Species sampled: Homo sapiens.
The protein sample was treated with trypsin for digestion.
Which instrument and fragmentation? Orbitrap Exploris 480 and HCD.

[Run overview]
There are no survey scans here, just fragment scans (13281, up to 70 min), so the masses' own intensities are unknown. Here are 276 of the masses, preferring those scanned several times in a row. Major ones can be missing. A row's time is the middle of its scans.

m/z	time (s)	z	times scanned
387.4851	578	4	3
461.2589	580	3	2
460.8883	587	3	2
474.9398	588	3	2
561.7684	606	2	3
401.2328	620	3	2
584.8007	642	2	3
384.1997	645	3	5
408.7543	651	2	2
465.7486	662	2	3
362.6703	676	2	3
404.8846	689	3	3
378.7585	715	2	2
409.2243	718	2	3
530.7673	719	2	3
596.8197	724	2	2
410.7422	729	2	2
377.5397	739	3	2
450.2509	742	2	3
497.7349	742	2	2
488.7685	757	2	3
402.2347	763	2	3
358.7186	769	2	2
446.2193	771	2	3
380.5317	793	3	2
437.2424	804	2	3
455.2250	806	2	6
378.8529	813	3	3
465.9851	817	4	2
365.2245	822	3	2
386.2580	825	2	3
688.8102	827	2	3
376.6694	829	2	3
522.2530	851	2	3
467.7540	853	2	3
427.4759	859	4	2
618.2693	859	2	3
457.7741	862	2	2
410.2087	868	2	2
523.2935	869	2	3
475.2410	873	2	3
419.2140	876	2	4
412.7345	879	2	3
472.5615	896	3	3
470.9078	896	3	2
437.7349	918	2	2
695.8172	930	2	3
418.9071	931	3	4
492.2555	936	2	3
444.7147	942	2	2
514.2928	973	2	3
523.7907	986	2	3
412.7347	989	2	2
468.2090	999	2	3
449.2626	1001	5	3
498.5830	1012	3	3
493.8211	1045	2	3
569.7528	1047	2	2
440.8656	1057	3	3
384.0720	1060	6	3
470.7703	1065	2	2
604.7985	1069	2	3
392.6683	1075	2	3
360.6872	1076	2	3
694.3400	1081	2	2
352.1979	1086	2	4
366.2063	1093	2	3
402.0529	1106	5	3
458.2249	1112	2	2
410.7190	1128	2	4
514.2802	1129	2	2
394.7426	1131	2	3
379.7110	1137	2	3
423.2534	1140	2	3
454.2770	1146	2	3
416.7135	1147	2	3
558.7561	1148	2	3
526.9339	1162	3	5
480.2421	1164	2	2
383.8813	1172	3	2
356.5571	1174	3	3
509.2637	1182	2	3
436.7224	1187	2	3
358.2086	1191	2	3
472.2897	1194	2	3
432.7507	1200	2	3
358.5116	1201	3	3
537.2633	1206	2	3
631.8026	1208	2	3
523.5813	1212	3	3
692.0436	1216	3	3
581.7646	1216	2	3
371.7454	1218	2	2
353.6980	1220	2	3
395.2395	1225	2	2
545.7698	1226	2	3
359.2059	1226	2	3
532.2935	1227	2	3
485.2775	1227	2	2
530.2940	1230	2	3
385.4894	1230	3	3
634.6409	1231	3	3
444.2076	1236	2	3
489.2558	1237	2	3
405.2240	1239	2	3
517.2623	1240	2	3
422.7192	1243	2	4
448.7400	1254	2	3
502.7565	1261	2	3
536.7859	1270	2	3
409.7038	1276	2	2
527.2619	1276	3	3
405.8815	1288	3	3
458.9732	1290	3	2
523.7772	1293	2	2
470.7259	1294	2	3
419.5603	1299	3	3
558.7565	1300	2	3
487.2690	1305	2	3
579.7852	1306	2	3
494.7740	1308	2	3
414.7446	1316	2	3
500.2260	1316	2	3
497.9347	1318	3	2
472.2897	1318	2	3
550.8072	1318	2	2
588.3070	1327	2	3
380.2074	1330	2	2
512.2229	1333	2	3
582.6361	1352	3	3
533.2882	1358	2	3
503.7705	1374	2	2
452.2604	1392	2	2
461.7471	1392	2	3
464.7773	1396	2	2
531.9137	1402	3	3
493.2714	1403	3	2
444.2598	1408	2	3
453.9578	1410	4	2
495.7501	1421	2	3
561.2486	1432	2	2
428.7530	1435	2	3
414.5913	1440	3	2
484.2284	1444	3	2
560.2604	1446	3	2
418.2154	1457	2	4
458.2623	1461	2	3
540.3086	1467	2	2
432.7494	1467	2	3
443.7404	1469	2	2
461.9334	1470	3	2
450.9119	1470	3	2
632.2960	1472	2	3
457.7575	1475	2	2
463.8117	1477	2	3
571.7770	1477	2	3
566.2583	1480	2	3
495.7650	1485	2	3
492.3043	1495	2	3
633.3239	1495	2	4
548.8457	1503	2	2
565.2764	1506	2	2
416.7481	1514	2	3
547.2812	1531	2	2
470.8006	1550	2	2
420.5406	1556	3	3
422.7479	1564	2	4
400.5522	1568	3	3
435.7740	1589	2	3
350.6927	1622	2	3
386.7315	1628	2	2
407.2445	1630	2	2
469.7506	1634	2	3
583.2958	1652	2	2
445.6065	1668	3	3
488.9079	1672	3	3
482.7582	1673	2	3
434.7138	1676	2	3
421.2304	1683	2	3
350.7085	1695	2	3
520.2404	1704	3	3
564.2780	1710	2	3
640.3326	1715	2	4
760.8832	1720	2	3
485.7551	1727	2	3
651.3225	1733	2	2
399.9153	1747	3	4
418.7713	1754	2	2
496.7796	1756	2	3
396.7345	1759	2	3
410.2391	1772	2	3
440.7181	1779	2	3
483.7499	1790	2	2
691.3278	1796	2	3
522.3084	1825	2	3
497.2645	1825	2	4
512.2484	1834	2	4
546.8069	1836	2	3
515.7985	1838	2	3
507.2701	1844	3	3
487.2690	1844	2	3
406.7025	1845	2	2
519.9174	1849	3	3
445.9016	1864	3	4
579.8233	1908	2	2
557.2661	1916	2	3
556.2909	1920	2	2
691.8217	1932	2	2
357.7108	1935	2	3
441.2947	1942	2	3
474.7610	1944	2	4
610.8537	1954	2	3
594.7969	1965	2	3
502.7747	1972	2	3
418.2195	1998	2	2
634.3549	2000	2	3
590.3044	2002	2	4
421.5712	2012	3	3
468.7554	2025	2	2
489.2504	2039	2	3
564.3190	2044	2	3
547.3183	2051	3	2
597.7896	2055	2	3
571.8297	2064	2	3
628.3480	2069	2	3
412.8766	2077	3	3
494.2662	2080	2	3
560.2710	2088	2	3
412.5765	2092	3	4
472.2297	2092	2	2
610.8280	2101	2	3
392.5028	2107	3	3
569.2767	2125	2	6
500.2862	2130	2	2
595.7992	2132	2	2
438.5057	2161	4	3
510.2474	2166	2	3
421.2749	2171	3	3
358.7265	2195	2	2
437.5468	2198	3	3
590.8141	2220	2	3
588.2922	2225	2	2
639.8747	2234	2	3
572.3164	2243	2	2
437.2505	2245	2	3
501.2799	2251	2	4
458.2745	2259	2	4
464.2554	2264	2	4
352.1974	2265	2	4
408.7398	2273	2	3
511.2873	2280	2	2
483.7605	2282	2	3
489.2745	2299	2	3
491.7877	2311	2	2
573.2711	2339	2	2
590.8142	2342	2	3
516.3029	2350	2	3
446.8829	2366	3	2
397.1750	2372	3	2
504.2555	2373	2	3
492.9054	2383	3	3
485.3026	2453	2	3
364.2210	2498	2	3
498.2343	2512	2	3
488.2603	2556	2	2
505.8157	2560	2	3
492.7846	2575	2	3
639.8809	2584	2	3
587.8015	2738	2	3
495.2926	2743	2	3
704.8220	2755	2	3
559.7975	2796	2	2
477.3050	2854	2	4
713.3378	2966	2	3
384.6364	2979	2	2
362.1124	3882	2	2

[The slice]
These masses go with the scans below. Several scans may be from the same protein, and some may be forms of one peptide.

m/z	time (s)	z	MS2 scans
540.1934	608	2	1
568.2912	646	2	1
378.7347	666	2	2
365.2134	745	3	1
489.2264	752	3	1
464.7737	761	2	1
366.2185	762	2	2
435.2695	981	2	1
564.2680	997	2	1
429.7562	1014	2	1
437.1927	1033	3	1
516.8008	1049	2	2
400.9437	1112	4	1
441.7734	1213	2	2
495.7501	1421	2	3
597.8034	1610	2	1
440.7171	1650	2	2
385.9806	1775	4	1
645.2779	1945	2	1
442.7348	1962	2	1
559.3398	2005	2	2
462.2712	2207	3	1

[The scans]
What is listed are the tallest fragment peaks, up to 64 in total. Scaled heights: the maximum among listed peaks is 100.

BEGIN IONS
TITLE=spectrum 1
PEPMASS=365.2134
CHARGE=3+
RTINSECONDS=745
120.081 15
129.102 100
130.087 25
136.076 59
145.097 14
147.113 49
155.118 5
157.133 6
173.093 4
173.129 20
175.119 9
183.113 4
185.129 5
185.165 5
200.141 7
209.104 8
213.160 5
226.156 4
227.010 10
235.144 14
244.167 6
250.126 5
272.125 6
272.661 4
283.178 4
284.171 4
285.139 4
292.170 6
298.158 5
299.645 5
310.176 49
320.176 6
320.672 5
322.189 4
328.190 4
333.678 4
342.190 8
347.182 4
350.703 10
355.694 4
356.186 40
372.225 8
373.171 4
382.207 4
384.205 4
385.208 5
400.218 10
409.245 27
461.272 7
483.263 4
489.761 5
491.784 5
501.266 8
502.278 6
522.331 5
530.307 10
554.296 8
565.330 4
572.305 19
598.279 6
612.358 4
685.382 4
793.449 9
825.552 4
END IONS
Marked peaks: y1-H2O at 129.102 | immonium Y at 136.076 | y2 at 310.176 | y1 at 147.113 | y3 at 409.245 | y1-NH3 at 130.087 | b6 at 572.305 | a2 at 145.097 | internal AKAE at 400.218 | y7 at 793.449 | b5 at 501.266 | b4 at 372.225 | b6-H2O at 554.296 | internal AK at 200.141 | y8^2 at 461.272 | internal AEA at 272.125 | internal AI-CO at 157.133 | internal IV at 213.160 | internal IV-CO at 185.165 | y4 at 522.331 | internal AI at 185.129 | internal AEAI at 385.208 | b3-H2O at 283.178 | b5-H2O at 483.263 | b2 at 173.093 | b7 at 685.382
Rank 1: TAKAEAIVYK (secure, 99%)

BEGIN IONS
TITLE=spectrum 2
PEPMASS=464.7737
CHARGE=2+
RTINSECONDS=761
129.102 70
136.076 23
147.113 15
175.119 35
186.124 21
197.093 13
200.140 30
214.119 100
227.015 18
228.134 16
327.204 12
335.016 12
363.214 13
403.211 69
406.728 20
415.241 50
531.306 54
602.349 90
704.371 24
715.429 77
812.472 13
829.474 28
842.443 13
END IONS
Marked peaks: b2 at 214.119 | y5 at 602.349 | y6 at 715.429 | y3 at 403.211 | y4 at 531.306 | y7^2 at 415.241 | y1 at 175.119 | internal AK at 200.140 | y7 at 829.474 | a2 at 186.124 | y7-NH3^2 at 406.728 | internal NL at 228.134 | b2-NH3 at 197.093 | b3 at 327.204
Rank 1: VNLAKPMR (secure, 99%)

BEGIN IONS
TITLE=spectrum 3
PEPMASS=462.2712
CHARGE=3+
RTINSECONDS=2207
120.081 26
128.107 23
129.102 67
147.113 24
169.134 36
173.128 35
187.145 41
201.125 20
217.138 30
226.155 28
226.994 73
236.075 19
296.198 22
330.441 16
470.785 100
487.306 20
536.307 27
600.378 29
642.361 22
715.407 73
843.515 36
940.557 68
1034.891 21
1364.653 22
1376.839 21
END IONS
Marked peaks: y8^2 at 470.785 | y6 at 715.407 | y8 at 940.557 | y7 at 843.515 | a2 at 173.128 | y5 at 600.378 | internal PK at 226.155 | y9^2 at 536.307 | b3-H2O at 296.198 | y4 at 487.306 | b2 at 201.125
Rank 1: VTIMPKDIQLAR (secure, 99%)

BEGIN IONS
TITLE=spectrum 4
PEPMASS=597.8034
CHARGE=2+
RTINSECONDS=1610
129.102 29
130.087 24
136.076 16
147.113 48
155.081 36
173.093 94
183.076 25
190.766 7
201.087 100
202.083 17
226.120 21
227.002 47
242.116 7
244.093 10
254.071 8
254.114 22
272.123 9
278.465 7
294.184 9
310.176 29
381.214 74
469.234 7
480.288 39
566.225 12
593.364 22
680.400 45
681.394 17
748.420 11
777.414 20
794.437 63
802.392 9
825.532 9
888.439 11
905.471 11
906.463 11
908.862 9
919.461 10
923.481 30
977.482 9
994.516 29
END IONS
Marked peaks: b2 at 201.087 | a2 at 173.093 | y3 at 381.214 | y7 at 794.437 | y1 at 147.113 | y6 at 680.400 | y4 at 480.288 | y8 at 923.481 | y1-H2O at 129.102 | y2 at 310.176 | y9 at 994.516 | b2-H2O at 183.076 | y1-NH3 at 130.087 | b3-H2O at 254.114 | y5 at 593.364 | y7-NH3 at 777.414 | internal NS at 202.083 | immonium Y at 136.076 | y8-NH3 at 906.463 | y8-H2O at 905.471 | internal EN at 244.093 | y9-NH3 at 977.482 | b3 at 272.123
Rank 1: EAAENSLVAYK (secure, 99%)

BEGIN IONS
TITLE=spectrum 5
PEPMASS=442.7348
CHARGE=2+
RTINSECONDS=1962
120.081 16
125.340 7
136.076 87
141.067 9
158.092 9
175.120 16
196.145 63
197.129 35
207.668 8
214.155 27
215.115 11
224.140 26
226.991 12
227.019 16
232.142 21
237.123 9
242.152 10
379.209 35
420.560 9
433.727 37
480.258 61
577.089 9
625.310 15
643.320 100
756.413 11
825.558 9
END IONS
Marked peaks: y5 at 643.320 | immonium Y at 136.076 | y4 at 480.258 | precursor-H2O^2 at 433.727 | y3 at 379.209 | a2 at 214.155 | b2-H2O at 224.140 | y2 at 232.142 | immonium F at 120.081 | y1 at 175.120 | y5-H2O at 625.310 | y2-NH3 at 215.115 | y6 at 756.413 | b2 at 242.152 | y1-NH3 at 158.092
Rank 1: QLYTFGR (secure, 99%)

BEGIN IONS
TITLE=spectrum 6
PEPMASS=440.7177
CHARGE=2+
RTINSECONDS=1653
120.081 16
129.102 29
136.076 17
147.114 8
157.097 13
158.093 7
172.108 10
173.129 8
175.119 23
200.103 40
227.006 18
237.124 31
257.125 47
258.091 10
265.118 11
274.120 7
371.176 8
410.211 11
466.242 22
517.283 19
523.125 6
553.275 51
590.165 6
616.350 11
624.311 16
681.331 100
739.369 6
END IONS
Marked peaks: y6 at 681.331 | y4 at 553.275 | b4 at 257.125 | b3 at 200.103 | y1-H2O at 129.102 | y5 at 624.311 | a3 at 172.108 | y1 at 147.114
Rank 1: AAGGAT[+79.9663]PKK (favoured, 65%) / other (outside chance, 35%)

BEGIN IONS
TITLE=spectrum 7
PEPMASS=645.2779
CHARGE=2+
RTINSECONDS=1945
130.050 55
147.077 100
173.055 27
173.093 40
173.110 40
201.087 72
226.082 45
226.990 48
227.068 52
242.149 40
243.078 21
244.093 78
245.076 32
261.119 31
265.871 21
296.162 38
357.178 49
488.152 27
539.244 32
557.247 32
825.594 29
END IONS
Marked peaks: y1 at 147.077 | y2-NH3 at 244.093 | b2 at 201.087 | y1-NH3 at 130.050 | internal ED-H2O at 227.068 | internal LQD at 357.178 | internal LQ at 242.149 | a2 at 173.093 | b3-H2O at 296.162 | internal ED at 245.076 | b5-H2O at 539.244 | b5 at 557.247 | y2 at 261.119
Rank 1: EALQDVEDENQ (probable, 90%)

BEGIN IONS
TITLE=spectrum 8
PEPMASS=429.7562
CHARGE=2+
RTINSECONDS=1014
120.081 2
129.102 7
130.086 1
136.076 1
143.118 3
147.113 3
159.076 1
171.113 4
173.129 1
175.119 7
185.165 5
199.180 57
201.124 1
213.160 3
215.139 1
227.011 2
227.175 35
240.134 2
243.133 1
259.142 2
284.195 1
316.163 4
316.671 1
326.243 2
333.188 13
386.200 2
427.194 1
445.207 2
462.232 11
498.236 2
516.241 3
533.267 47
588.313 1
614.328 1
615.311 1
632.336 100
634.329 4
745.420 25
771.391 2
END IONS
Marked peaks: y6 at 632.336 | a2 at 199.180 | y5 at 533.267 | b2 at 227.175 | y7 at 745.420 | y3 at 333.188 | y4 at 462.232 | y1 at 175.119 | internal LV-CO at 185.165 | y3-NH3 at 316.163 | internal VA at 171.113 | internal VA-CO at 143.118 | y5-NH3 at 516.241 | internal LV at 213.160 | b3 at 326.243 | y4-NH3 at 445.207 | y2-NH3 at 259.142 | y6-H2O at 614.328 | y6-NH3 at 615.311 | y6^2 at 316.671 | internal LVA at 284.195 | internal GT at 159.076
Rank 1: ILVAEGTR (secure, 99%)

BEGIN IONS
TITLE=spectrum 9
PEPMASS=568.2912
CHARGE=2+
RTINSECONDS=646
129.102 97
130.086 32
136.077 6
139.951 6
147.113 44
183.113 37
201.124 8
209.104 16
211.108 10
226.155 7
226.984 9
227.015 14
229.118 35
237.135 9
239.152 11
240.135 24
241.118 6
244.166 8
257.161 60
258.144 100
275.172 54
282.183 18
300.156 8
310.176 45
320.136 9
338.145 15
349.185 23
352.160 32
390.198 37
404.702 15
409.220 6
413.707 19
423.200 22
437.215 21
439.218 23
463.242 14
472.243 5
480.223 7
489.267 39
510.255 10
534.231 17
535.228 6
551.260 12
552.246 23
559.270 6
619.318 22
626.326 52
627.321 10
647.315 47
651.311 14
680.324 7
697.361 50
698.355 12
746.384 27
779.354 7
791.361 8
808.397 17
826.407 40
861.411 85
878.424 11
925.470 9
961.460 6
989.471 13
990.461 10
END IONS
Marked peaks: y2-NH3 at 258.144 | y1-H2O at 129.102 | b8 at 861.411 | y2-H2O at 257.161 | y2 at 275.172 | y5 at 626.326 | y6 at 697.361 | b6 at 647.315 | b3 at 310.176 | y1 at 147.113 | y7 at 826.407 | y4 at 489.267 | a2 at 183.113 | y3 at 390.198 | internal VE at 229.118 | internal HVD at 352.160 | y1-NH3 at 130.086 | b7 at 746.384 | b4 at 439.218 | y6^2 at 349.185 | internal AHVD at 423.200 | a6 at 619.318 | internal VEAH at 437.215 | y7^2 at 413.707 | a3 at 282.183 | y7-H2O at 808.397 | internal AH at 209.104 | y7-H2O^2 at 404.702 | internal EAH at 338.145 | y8^2 at 463.242 | b9 at 989.471 | b2 at 211.108 | b5 at 510.255 | internal HV at 237.135 | internal EAH-H2O at 320.136 | y8 at 925.470 | internal VEA at 300.156 | internal VE-CO at 201.124 | internal HVDQ at 480.223 | y4-NH3 at 472.243
Rank 1: [-18.0106]-EVVEAHVDQK (favoured, 75%) / other (outside chance, 25%)

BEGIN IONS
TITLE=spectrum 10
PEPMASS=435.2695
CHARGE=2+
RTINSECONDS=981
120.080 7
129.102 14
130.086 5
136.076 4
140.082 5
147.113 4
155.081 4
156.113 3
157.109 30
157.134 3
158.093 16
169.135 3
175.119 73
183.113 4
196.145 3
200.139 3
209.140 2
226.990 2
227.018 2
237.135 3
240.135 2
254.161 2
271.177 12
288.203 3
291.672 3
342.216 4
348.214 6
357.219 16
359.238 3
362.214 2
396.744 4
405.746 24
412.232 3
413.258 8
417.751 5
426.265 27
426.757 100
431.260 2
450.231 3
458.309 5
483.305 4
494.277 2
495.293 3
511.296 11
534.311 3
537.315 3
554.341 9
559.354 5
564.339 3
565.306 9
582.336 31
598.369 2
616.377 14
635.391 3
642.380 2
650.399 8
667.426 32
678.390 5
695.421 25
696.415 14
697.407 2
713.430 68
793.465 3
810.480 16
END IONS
Marked peaks: precursor-NH3^2 at 426.757 | y1 at 175.119 | y7 at 713.430 | a7 at 667.426 | b6 at 582.336 | y1-H2O at 157.109 | precursor-H2O^2 at 426.265 | b7 at 695.421 | y1-NH3 at 158.093 | y7^2 at 357.219 | y6 at 616.377 | y2-NH3 at 271.177 | b5 at 511.296 | a6 at 554.341 | b6-NH3 at 565.306 | b7^2 at 348.214 | y4 at 458.309 | y5 at 559.354 | b7-NH3 at 678.390 | a5 at 483.305 | y3-NH3 at 342.216 | internal PG at 155.081 | y3 at 359.238 | y2 at 288.203 | b2-NH3 at 237.135 | b6^2 at 291.672 | b4 at 412.232 | b2 at 254.161 | b5-NH3 at 494.277 | y6-H2O at 598.369
Rank 1: RPGTVALR (secure, 99%)

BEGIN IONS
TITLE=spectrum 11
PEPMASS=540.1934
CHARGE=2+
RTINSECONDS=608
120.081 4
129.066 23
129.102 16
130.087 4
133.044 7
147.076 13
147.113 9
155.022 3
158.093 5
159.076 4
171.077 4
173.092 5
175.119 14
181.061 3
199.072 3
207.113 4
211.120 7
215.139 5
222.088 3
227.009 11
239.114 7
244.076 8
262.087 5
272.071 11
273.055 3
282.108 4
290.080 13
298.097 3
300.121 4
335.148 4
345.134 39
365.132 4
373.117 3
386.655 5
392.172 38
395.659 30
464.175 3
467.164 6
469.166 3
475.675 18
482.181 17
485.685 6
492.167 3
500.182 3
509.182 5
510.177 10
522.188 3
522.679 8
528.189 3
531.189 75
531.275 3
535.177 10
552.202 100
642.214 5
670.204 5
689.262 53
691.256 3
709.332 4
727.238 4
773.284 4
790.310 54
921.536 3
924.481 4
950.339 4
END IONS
Marked peaks: y4 at 552.202 | precursor-H2O^2 at 531.189 | y6 at 790.310 | y5 at 689.262 | y5^2 at 345.134 | y3 at 392.172 | y6^2 at 395.659 | y7^2 at 475.675 | y1 at 175.119 | b2 at 290.080 | b2-H2O at 272.071 | b4-H2O at 510.177 | y4-NH3 at 535.177 | internal TH-CO at 211.120 | immonium C(cam) at 133.044 | internal TH at 239.114 | y7-NH3^2 at 467.164 | y1-NH3 at 158.093 | a2 at 262.087 | b5-H2O at 670.204 | y6-H2O^2 at 386.655 | y2 at 335.148 | y6-NH3 at 773.284 | y7 at 950.339 | b4 at 528.189 | internal HC[+57.0215] at 298.097
Rank 1: EC[+57.0215]THC[+57.0215]GC[+57.0215]R (secure, 99%)

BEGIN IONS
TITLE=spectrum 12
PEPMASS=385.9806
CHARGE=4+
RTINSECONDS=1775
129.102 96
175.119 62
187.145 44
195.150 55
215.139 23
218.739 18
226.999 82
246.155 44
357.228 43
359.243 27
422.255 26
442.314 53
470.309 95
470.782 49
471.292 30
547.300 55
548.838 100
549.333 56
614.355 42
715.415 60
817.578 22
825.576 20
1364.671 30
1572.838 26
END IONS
Against scan 3, this peptide measures about 156.10 Da heavier. Recurring here: that scan's y6 and y8^2. Shifted by that mass: scan 3's b2 to 357.228 (b3 here).
Marked peaks: b4 at 470.309 | y1 at 175.119 | y6 at 715.415 | a4 at 442.314 | y8^2 at 470.782 | y2 at 246.155 | b3 at 357.228 | y3 at 359.243 | y7^2 at 422.255
Rank 1: RVTIMPKDIQLAR (secure, 99%)

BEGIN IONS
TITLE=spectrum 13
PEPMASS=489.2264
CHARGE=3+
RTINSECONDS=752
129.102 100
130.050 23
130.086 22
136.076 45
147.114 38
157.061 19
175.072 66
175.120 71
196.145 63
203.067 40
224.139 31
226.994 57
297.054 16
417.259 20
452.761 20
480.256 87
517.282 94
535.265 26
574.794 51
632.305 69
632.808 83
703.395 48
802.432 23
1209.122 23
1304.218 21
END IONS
Marked peaks: y9^2 at 517.282 | y11^2 13C at 632.808 | y1 at 175.120 | y11^2 at 632.305 | a2 at 175.072 | y10^2 at 574.794 | b2 at 203.067 | y4 at 417.259 | y8^2 at 452.761
Rank 1: DSDDERPSFGGKR (secure, 99%)

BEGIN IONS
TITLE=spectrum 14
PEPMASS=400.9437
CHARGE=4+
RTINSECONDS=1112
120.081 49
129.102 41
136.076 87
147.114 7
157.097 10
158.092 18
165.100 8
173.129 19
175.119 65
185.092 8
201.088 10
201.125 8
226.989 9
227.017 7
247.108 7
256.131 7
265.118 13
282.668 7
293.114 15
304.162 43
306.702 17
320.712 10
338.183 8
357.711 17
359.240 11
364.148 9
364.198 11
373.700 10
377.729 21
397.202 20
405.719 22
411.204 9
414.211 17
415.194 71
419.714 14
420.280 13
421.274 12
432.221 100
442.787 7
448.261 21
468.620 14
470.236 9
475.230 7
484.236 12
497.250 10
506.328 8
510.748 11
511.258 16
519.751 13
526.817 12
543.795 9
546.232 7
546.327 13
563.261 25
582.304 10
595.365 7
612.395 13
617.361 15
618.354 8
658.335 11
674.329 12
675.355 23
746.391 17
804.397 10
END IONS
Marked peaks: y3 at 432.221 | immonium Y at 136.076 | y3-NH3 at 415.194 | y1 at 175.119 | immonium F at 120.081 | y2 at 304.162 | y4 at 563.261 | b5 at 675.355 | y1-NH3 at 158.092 | y3-H2O at 414.211 | internal YE at 293.114 | b6^2 at 419.714 | internal YE-CO at 265.118 | b8^2 at 519.751 | b7^2 at 484.236 | b8-H2O^2 at 510.748 | b5-NH3 at 658.335 | internal EA at 201.088 | b6-NH3^2 at 411.204 | internal YEA at 364.148 | b5^2 at 338.183 | b7-H2O^2 at 475.230 | y4-NH3 at 546.232
Rank 1: RKDFQYEAMQER (secure, 98%)

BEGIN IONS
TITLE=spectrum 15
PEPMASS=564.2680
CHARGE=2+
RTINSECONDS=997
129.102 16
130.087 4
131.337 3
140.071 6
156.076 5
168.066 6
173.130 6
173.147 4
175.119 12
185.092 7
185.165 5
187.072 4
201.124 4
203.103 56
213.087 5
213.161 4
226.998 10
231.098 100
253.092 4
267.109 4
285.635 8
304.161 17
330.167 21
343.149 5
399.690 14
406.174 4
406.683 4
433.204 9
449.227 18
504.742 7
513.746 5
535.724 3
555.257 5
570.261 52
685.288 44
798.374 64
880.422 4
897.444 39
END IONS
Marked peaks: b2 at 231.098 | y6 at 798.374 | a2 at 203.103 | y4 at 570.261 | y5 at 685.288 | y7 at 897.444 | b3 at 330.167 | y7^2 at 449.227 | y2 at 304.161 | y6^2 at 399.690 | y1 at 175.119 | y3 at 433.204 | y4^2 at 285.635 | y8-H2O^2 at 504.742 | internal VL-CO at 185.165 | y5^2 at 343.149 | b2-H2O at 213.087 | y8^2 at 513.746 | internal VL at 213.161 | y7-NH3 at 880.422 | internal HE at 267.109 | internal DH at 253.092
Rank 1: TEVLDHEER (secure, 99%)

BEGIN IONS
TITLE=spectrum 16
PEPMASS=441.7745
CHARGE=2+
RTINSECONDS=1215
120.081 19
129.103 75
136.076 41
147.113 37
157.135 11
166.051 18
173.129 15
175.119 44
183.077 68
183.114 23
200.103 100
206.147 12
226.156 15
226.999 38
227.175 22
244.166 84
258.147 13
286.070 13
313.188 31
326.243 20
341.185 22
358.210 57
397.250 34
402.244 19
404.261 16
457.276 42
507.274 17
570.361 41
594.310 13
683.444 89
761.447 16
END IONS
Marked peaks: b2 at 200.103 | y6 at 683.444 | y2 at 244.166 | y1-H2O at 129.103 | b2-NH3 at 183.077 | y3 at 358.210 | y4 at 457.276 | y5 at 570.361 | y1 at 147.113 | b3 at 313.188 | internal LL at 227.175 | y3-NH3 at 341.185 | internal LLV at 326.243 | y2-H2O at 226.156
Rank 1: AQLLVNPK (secure, 99%)

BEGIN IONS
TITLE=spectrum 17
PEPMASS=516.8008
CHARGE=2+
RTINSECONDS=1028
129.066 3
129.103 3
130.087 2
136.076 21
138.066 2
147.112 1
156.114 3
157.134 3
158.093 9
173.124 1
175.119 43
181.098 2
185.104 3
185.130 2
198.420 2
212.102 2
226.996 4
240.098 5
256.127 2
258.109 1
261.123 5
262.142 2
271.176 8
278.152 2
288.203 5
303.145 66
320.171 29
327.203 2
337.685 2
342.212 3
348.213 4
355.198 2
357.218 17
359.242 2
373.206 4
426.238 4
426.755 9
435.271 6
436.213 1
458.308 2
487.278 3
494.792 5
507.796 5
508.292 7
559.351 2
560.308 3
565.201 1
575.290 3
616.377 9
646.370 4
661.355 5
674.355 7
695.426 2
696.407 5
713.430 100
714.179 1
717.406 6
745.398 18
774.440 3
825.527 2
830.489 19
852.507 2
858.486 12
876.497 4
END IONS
Against scan 10, this peptide measures about 163.06 Da heavier. The peaks in common include scan 10's y1, y2, y3, y4, y5, y6, y7 and y7^2. Shifted by that mass, divided by the ion's charge: that scan's b4 to 575.290 (b5 here), b5 to 674.355 (b6 here), b6 to 745.398 (b7 here), b6^2 to 373.206 (b7^2 here), b7 to 858.486 (b8 here).
Marked peaks: y7 at 713.430 | b2-NH3 at 303.145 | y1 at 175.119 | b2 at 320.171 | immonium Y at 136.076 | a8 at 830.489 | b7 at 745.398 | y7^2 at 357.218 | b8 at 858.486 | y8-NH3^2 at 426.755 | y1-NH3 at 158.093 | y6 at 616.377 | y2-NH3 at 271.176 | precursor-NH3^2 at 508.292 | b6 at 674.355 | a7 at 717.406 | y8^2 at 435.271 | precursor-H2O^2 at 507.796 | y2 at 288.203 | y7-NH3 at 696.407 | b7^2 at 373.206 | a6 at 646.370 | y7-H2O^2 at 348.213 | internal PGTVA at 426.238 | y3-NH3 at 342.212 | b5 at 575.290 | internal AL-CO at 157.134 | y7-H2O at 695.426 | y3 at 359.242 | internal PGTV at 355.198 | y5 at 559.351 | y8-NH3 at 852.507 | internal AL at 185.130 | y4 at 458.308 | internal PGT at 256.127 | b6^2 at 337.685
Rank 1: YRPGTVALR (secure, 99%)

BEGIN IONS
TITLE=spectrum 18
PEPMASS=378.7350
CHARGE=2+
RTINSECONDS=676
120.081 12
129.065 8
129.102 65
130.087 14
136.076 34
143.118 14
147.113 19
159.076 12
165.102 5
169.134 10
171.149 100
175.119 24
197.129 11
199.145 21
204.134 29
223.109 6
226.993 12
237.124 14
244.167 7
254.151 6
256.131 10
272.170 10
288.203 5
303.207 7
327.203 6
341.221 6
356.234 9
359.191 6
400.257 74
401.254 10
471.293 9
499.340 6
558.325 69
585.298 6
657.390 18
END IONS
Marked peaks: a2 at 171.149 | y4 at 400.257 | y6 at 558.325 | y1-H2O at 129.102 | y2 at 204.134 | b2 at 199.145 | y1 at 147.113 | y7 at 657.390 | y1-NH3 at 130.087 | internal SA at 159.076 | internal PV at 197.129 | internal PV-CO at 169.134 | internal SAP at 256.131 | y5 at 471.293 | y3 at 303.207 | internal PVG at 254.151
Rank 1: VVSAPVGK (secure, 99%)

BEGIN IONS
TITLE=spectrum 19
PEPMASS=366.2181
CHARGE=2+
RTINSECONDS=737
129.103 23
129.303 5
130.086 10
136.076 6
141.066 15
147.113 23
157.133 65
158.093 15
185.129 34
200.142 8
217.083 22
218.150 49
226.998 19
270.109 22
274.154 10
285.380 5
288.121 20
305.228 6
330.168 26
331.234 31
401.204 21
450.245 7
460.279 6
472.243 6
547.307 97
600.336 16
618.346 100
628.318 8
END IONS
Marked peaks: y6 at 618.346 | y5 at 547.307 | a2 at 157.133 | y2 at 218.150 | b2 at 185.129 | y3 at 331.234 | internal SEL at 330.168 | y1 at 147.113 | y1-H2O at 129.103 | internal ASE-H2O at 270.109 | internal SE at 217.083 | b4 at 401.204 | internal ASE at 288.121 | y6-H2O at 600.336 | y1-NH3 at 130.086 | y2-H2O at 200.142 | y4 at 460.279
Rank 1: LASELAK (probable, 95%)

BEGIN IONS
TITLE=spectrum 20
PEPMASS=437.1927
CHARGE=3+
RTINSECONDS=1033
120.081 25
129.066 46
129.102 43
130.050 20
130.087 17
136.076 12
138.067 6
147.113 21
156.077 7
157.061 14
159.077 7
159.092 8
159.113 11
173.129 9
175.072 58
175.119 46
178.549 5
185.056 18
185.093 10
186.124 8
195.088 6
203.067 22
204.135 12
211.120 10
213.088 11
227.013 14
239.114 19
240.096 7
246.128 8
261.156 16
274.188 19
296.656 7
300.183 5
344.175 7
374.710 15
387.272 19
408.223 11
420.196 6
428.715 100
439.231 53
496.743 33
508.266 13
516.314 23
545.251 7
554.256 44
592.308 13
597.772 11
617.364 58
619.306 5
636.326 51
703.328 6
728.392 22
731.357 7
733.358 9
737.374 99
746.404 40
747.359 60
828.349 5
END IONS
Against scan 13, the neutral mass is about 156.10 Da lighter. Shared peaks include that scan's b2. Moved by the same mass, divided by the ion's charge: that scan's y4 to 261.156 (y3 here), y8^2 to 374.710 (y7^2 here), y9^2 to 439.231 (y8^2 here), y10^2 to 496.743 (y9^2 here), y11^2 to 554.256 (y10^2 here).
Marked peaks: a2 at 175.072 | y8^2 at 439.231 | y10^2 at 554.256 | y1-H2O at 129.102 | y9^2 at 496.743 | immonium F at 120.081 | b2 at 203.067 | y1 at 147.113 | b2-H2O at 185.056 | y1-NH3 at 130.087 | y3 at 261.156 | y7^2 at 374.710 | y6 at 592.308 | y2 at 204.135 | y4 at 408.223 | y11^2 at 597.772 | y2-H2O at 186.124 | y10-H2O^2 at 545.251 | y6^2 at 296.656
Rank 1: DSDDERPSFGGK (secure, 99%)

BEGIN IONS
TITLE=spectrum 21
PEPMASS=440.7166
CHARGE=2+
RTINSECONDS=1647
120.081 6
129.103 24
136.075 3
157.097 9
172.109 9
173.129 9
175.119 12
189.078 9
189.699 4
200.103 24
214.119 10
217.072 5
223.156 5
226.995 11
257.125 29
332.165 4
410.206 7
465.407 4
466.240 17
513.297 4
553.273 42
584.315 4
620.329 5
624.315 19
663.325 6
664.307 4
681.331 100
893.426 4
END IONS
Marked peaks: -
Rank 1: no reliable match

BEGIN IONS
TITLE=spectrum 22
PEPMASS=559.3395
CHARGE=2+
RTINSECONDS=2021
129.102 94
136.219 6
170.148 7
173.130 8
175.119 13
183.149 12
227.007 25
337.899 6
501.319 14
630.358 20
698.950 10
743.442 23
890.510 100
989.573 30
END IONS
Marked peaks: y7 at 890.510 | y8 at 989.573 | y6 at 743.442 | y5 at 630.358 | y4 at 501.319 | y1 at 175.119
Rank 1: KVFLENVIR (secure, 99%)

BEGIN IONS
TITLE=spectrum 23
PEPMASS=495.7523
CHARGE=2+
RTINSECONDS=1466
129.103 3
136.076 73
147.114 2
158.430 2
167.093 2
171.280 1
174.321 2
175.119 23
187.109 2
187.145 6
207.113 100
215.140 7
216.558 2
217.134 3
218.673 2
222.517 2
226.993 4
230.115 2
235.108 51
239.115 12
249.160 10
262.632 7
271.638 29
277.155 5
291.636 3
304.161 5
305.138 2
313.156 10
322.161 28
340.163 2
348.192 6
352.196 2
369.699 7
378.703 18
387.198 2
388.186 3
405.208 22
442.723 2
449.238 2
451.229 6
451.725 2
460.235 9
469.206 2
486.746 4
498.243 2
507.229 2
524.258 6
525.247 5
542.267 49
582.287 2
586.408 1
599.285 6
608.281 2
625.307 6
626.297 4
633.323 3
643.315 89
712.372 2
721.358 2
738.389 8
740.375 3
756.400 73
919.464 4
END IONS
Marked peaks: a2 at 207.113 | y5 at 643.315 | immonium Y at 136.076 | y6 at 756.400 | b2 at 235.108 | y4 at 542.267 | y4^2 at 271.638 | y5^2 at 322.161 | y1 at 175.119 | y3 at 405.208 | y6^2 at 378.703 | internal TH at 239.115 | y5-H2O^2 at 313.156 | internal YL-CO at 249.160 | y7^2 at 460.235 | y6-H2O at 738.389 | y6-H2O^2 at 369.699 | y4-H2O^2 at 262.632 | internal LT at 215.140 | y7-H2O^2 at 451.229 | y5-H2O at 625.307 | internal LT-CO at 187.145 | b3 at 348.192 | y4-H2O at 524.258 | internal YL at 277.155 | y2 at 304.161 | y7 at 919.464 | precursor-H2O^2 at 486.746 | y3-NH3 at 388.186 | internal LTH at 352.196 | y7-NH3^2 at 451.725 | internal THT at 340.163 | internal THTE at 469.206 | b4 at 449.238 | y3-H2O at 387.198
Rank 1: AYLTHTER (secure, 99%)

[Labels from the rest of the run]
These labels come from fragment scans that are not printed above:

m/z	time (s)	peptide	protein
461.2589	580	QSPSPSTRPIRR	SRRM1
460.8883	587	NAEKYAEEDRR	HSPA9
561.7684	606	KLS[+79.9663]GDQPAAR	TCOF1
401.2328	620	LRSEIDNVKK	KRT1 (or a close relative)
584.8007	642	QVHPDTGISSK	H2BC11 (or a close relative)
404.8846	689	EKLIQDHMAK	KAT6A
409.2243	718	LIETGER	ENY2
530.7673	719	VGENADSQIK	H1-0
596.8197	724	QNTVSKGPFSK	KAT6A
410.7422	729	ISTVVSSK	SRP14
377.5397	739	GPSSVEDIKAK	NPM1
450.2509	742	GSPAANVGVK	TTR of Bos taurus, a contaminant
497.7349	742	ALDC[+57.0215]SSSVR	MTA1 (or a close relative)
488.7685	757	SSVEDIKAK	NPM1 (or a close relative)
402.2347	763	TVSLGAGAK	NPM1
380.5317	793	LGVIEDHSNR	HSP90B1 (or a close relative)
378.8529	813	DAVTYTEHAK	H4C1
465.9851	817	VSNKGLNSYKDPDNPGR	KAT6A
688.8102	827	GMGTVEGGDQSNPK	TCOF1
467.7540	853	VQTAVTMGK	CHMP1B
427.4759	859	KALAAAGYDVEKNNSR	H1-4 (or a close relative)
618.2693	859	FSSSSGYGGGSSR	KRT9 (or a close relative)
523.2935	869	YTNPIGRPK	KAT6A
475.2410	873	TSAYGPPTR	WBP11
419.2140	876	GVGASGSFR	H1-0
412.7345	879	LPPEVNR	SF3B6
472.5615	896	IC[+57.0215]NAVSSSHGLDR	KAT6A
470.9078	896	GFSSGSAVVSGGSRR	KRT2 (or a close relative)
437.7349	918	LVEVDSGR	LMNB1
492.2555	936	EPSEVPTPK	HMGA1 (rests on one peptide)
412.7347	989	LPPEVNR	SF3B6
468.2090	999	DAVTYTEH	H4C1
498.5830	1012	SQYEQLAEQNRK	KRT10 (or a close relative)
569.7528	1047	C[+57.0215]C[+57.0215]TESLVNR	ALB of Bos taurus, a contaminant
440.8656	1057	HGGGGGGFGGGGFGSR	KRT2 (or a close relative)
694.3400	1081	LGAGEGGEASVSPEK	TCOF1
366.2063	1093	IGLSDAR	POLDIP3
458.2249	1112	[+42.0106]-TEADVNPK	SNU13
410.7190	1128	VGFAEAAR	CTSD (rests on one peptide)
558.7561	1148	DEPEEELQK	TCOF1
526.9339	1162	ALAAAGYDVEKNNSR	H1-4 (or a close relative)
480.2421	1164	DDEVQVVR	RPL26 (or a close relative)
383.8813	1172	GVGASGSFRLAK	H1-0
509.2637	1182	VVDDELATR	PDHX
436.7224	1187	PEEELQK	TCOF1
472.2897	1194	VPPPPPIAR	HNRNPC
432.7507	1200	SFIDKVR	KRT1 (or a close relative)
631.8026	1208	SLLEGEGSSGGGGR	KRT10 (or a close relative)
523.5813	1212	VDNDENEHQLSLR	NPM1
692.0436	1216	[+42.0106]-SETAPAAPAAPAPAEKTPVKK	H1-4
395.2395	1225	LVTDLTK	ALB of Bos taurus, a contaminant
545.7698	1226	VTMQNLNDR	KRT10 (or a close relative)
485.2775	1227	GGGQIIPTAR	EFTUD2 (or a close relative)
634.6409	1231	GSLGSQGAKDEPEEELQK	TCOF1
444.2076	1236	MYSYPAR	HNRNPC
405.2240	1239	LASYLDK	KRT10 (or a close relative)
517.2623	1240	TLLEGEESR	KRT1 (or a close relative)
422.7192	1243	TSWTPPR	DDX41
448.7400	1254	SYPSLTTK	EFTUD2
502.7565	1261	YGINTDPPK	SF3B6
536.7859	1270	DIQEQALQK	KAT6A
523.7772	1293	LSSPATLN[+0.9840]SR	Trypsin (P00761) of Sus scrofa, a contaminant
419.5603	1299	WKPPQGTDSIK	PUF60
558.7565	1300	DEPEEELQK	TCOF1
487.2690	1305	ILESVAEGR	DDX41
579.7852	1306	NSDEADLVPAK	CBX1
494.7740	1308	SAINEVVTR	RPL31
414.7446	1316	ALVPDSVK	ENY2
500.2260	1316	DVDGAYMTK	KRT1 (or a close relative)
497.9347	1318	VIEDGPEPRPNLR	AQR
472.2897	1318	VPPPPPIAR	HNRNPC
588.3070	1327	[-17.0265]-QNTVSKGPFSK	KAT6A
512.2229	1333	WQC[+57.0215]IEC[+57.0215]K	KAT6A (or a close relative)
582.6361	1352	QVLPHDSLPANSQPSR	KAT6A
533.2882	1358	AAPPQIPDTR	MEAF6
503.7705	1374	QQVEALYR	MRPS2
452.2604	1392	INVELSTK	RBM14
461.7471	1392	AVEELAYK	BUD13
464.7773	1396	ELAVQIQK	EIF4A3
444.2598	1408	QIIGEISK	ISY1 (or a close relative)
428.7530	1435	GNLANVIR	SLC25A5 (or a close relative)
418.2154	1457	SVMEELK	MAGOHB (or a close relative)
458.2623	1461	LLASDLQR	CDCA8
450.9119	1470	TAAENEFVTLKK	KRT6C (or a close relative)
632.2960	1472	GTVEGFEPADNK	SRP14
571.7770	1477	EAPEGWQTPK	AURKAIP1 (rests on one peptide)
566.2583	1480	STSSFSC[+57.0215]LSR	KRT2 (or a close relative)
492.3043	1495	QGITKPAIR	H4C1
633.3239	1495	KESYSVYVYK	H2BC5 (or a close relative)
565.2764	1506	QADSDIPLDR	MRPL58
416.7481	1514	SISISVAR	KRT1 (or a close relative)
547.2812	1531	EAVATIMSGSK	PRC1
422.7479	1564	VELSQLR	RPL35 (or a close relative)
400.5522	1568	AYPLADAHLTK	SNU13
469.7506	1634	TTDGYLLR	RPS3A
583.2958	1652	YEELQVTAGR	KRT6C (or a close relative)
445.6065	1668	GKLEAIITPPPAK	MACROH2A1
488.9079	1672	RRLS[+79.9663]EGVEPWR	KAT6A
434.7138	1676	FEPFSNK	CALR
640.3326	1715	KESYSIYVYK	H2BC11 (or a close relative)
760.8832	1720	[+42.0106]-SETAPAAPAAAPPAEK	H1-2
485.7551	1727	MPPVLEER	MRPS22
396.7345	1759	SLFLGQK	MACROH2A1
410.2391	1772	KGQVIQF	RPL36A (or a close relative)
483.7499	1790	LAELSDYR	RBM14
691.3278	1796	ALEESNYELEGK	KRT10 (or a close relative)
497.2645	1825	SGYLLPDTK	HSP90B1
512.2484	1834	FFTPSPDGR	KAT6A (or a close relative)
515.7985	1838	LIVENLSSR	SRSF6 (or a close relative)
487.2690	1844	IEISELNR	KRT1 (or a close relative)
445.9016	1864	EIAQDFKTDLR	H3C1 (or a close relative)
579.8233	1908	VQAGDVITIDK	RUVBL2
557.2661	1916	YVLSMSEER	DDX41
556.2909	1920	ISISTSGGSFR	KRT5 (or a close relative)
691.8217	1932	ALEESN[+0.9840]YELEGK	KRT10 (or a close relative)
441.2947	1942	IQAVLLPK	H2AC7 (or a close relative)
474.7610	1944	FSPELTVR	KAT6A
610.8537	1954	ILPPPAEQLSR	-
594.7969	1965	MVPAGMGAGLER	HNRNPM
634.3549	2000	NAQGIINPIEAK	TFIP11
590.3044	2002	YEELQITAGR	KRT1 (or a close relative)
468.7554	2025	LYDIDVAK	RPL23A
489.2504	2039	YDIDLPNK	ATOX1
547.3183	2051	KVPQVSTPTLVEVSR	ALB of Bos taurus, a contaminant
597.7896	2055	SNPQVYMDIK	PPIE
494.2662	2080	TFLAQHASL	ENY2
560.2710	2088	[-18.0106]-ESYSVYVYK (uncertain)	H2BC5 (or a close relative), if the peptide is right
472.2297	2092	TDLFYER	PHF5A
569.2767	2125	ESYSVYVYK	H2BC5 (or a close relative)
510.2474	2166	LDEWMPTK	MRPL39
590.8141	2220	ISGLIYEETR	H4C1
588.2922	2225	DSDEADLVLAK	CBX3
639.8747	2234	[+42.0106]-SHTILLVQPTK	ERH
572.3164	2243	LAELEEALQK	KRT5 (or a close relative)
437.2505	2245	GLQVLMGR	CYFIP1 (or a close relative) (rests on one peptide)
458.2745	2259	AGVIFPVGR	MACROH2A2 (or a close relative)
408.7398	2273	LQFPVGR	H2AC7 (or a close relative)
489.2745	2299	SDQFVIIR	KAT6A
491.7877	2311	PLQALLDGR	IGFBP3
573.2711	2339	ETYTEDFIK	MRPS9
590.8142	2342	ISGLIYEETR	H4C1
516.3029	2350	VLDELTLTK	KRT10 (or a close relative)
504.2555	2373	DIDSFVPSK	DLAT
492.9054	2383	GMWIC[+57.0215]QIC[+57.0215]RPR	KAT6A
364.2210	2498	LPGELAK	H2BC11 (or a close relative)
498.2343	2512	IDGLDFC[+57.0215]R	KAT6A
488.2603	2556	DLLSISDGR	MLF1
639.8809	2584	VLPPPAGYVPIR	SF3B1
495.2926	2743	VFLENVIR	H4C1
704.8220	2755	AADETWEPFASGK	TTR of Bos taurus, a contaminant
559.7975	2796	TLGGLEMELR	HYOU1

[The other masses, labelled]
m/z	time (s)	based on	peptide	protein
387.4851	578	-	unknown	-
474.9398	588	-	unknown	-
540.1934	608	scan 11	EC[+57.0215]THC[+57.0215]GC[+57.0215]R	BUD31
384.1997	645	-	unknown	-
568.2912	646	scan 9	[-18.0106]-EVVEAHVDQK (uncertain)	GATD3, if the peptide is right
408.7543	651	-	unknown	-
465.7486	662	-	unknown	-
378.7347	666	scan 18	VVSAPVGK	ORC2
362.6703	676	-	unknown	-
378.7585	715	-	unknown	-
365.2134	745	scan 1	TAKAEAIVYK	MRPS9
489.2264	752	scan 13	DSDDERPSFGGKR	TFIP11
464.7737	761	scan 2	VNLAKPMR	PPIE
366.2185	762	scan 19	LASELAK	ORC2 (or a close relative)
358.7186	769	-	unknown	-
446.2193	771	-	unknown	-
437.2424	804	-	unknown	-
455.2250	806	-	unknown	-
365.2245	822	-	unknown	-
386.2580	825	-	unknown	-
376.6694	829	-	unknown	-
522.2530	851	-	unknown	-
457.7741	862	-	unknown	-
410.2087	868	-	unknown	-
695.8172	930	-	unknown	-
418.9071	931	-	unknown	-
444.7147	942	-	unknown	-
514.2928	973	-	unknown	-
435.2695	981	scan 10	RPGTVALR	H3C1 (or a close relative)
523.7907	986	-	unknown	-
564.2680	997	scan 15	TEVLDHEER	TFIP11
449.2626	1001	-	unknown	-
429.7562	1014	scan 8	ILVAEGTR	DLAT
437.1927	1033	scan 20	DSDDERPSFGGK	TFIP11
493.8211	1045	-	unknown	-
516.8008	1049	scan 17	YRPGTVALR	H3C1 (or a close relative)
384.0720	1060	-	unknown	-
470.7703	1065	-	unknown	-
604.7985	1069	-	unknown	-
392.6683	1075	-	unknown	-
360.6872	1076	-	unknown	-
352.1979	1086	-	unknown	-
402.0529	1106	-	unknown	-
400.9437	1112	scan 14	RKDFQYEAMQER	TFIP11
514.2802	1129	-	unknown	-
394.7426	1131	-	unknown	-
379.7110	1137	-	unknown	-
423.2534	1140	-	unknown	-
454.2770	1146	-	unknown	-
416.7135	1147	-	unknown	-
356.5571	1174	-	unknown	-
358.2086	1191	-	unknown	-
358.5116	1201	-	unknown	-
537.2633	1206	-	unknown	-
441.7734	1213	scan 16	AQLLVNPK	ORC2
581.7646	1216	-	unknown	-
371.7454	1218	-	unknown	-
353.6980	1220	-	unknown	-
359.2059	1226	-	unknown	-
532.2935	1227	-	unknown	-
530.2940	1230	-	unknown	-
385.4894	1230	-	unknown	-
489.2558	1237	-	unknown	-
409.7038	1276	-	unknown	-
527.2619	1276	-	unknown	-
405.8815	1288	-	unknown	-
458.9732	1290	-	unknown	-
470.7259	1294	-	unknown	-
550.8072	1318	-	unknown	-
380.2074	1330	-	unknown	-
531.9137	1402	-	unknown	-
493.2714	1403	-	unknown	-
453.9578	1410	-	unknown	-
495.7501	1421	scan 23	AYLTHTER	TFIP11
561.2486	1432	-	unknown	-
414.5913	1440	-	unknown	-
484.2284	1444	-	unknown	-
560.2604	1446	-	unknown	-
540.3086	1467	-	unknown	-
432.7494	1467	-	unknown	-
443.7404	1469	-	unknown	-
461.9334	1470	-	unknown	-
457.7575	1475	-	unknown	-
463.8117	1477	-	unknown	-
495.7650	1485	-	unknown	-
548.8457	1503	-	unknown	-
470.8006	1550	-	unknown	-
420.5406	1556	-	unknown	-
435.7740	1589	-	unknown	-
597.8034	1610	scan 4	EAAENSLVAYK	YWHAE
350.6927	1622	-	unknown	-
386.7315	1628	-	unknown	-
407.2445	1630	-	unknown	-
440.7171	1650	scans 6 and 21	AAGGAT[+79.9663]PKK (uncertain)	H1-2, if the peptide is right
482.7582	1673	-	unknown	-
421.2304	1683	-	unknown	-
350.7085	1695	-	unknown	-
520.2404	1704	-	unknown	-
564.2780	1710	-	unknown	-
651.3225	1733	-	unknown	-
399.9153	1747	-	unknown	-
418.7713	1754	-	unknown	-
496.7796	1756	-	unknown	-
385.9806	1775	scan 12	RVTIMPKDIQLAR	H3C1 (or a close relative)
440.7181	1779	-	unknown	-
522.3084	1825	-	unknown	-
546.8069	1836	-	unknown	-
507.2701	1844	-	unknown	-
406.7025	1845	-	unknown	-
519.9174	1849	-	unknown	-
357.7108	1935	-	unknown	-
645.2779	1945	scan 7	EALQDVEDENQ	YWHAE
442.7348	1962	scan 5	QLYTFGR	TFIP11
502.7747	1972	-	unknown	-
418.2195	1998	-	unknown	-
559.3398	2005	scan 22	KVFLENVIR	H4C1
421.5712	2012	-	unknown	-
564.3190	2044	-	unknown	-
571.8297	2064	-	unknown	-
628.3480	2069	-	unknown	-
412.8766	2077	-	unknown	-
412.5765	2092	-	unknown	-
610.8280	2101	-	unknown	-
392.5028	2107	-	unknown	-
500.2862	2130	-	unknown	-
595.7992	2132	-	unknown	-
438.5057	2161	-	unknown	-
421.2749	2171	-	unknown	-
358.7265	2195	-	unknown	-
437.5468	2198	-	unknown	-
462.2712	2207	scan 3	VTIMPKDIQLAR	H3C1 (or a close relative)
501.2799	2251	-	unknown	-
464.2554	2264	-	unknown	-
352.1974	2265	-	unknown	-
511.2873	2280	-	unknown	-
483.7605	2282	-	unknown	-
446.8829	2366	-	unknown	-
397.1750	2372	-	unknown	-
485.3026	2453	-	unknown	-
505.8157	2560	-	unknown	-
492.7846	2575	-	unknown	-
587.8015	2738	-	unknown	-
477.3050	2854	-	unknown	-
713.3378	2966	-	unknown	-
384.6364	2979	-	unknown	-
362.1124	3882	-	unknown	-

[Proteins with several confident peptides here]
- Scans 3, 10, 12 and 17: 4 peptides of Histone H3.1 (H3C1, P68431). These scans cover residues 42-50 and 117-129 of its 136 residues. Each could also come from a close relative.
- Scans 4 and 7: 2 peptides of 14-3-3 protein epsilon (YWHAE, P62258). These scans cover residues 143-153 and 245-255 of its 255 residues.
- Scans 5, 13, 14, 15, 20 and 23: 6 peptides of Tuftelin-interacting protein 11 (TFIP11, Q9UBB9). These scans cover residues 58-70, 360-368, 732-751 and 800-806 of its 837 residues.
- Scans 16, 18 and 19: 3 peptides of Origin recognition complex subunit 2 (ORC2, Q13416). These scans cover residues 40-47, 109-115 and 217-224 of its 577 residues. 1 of the peptides could also come from a close relative.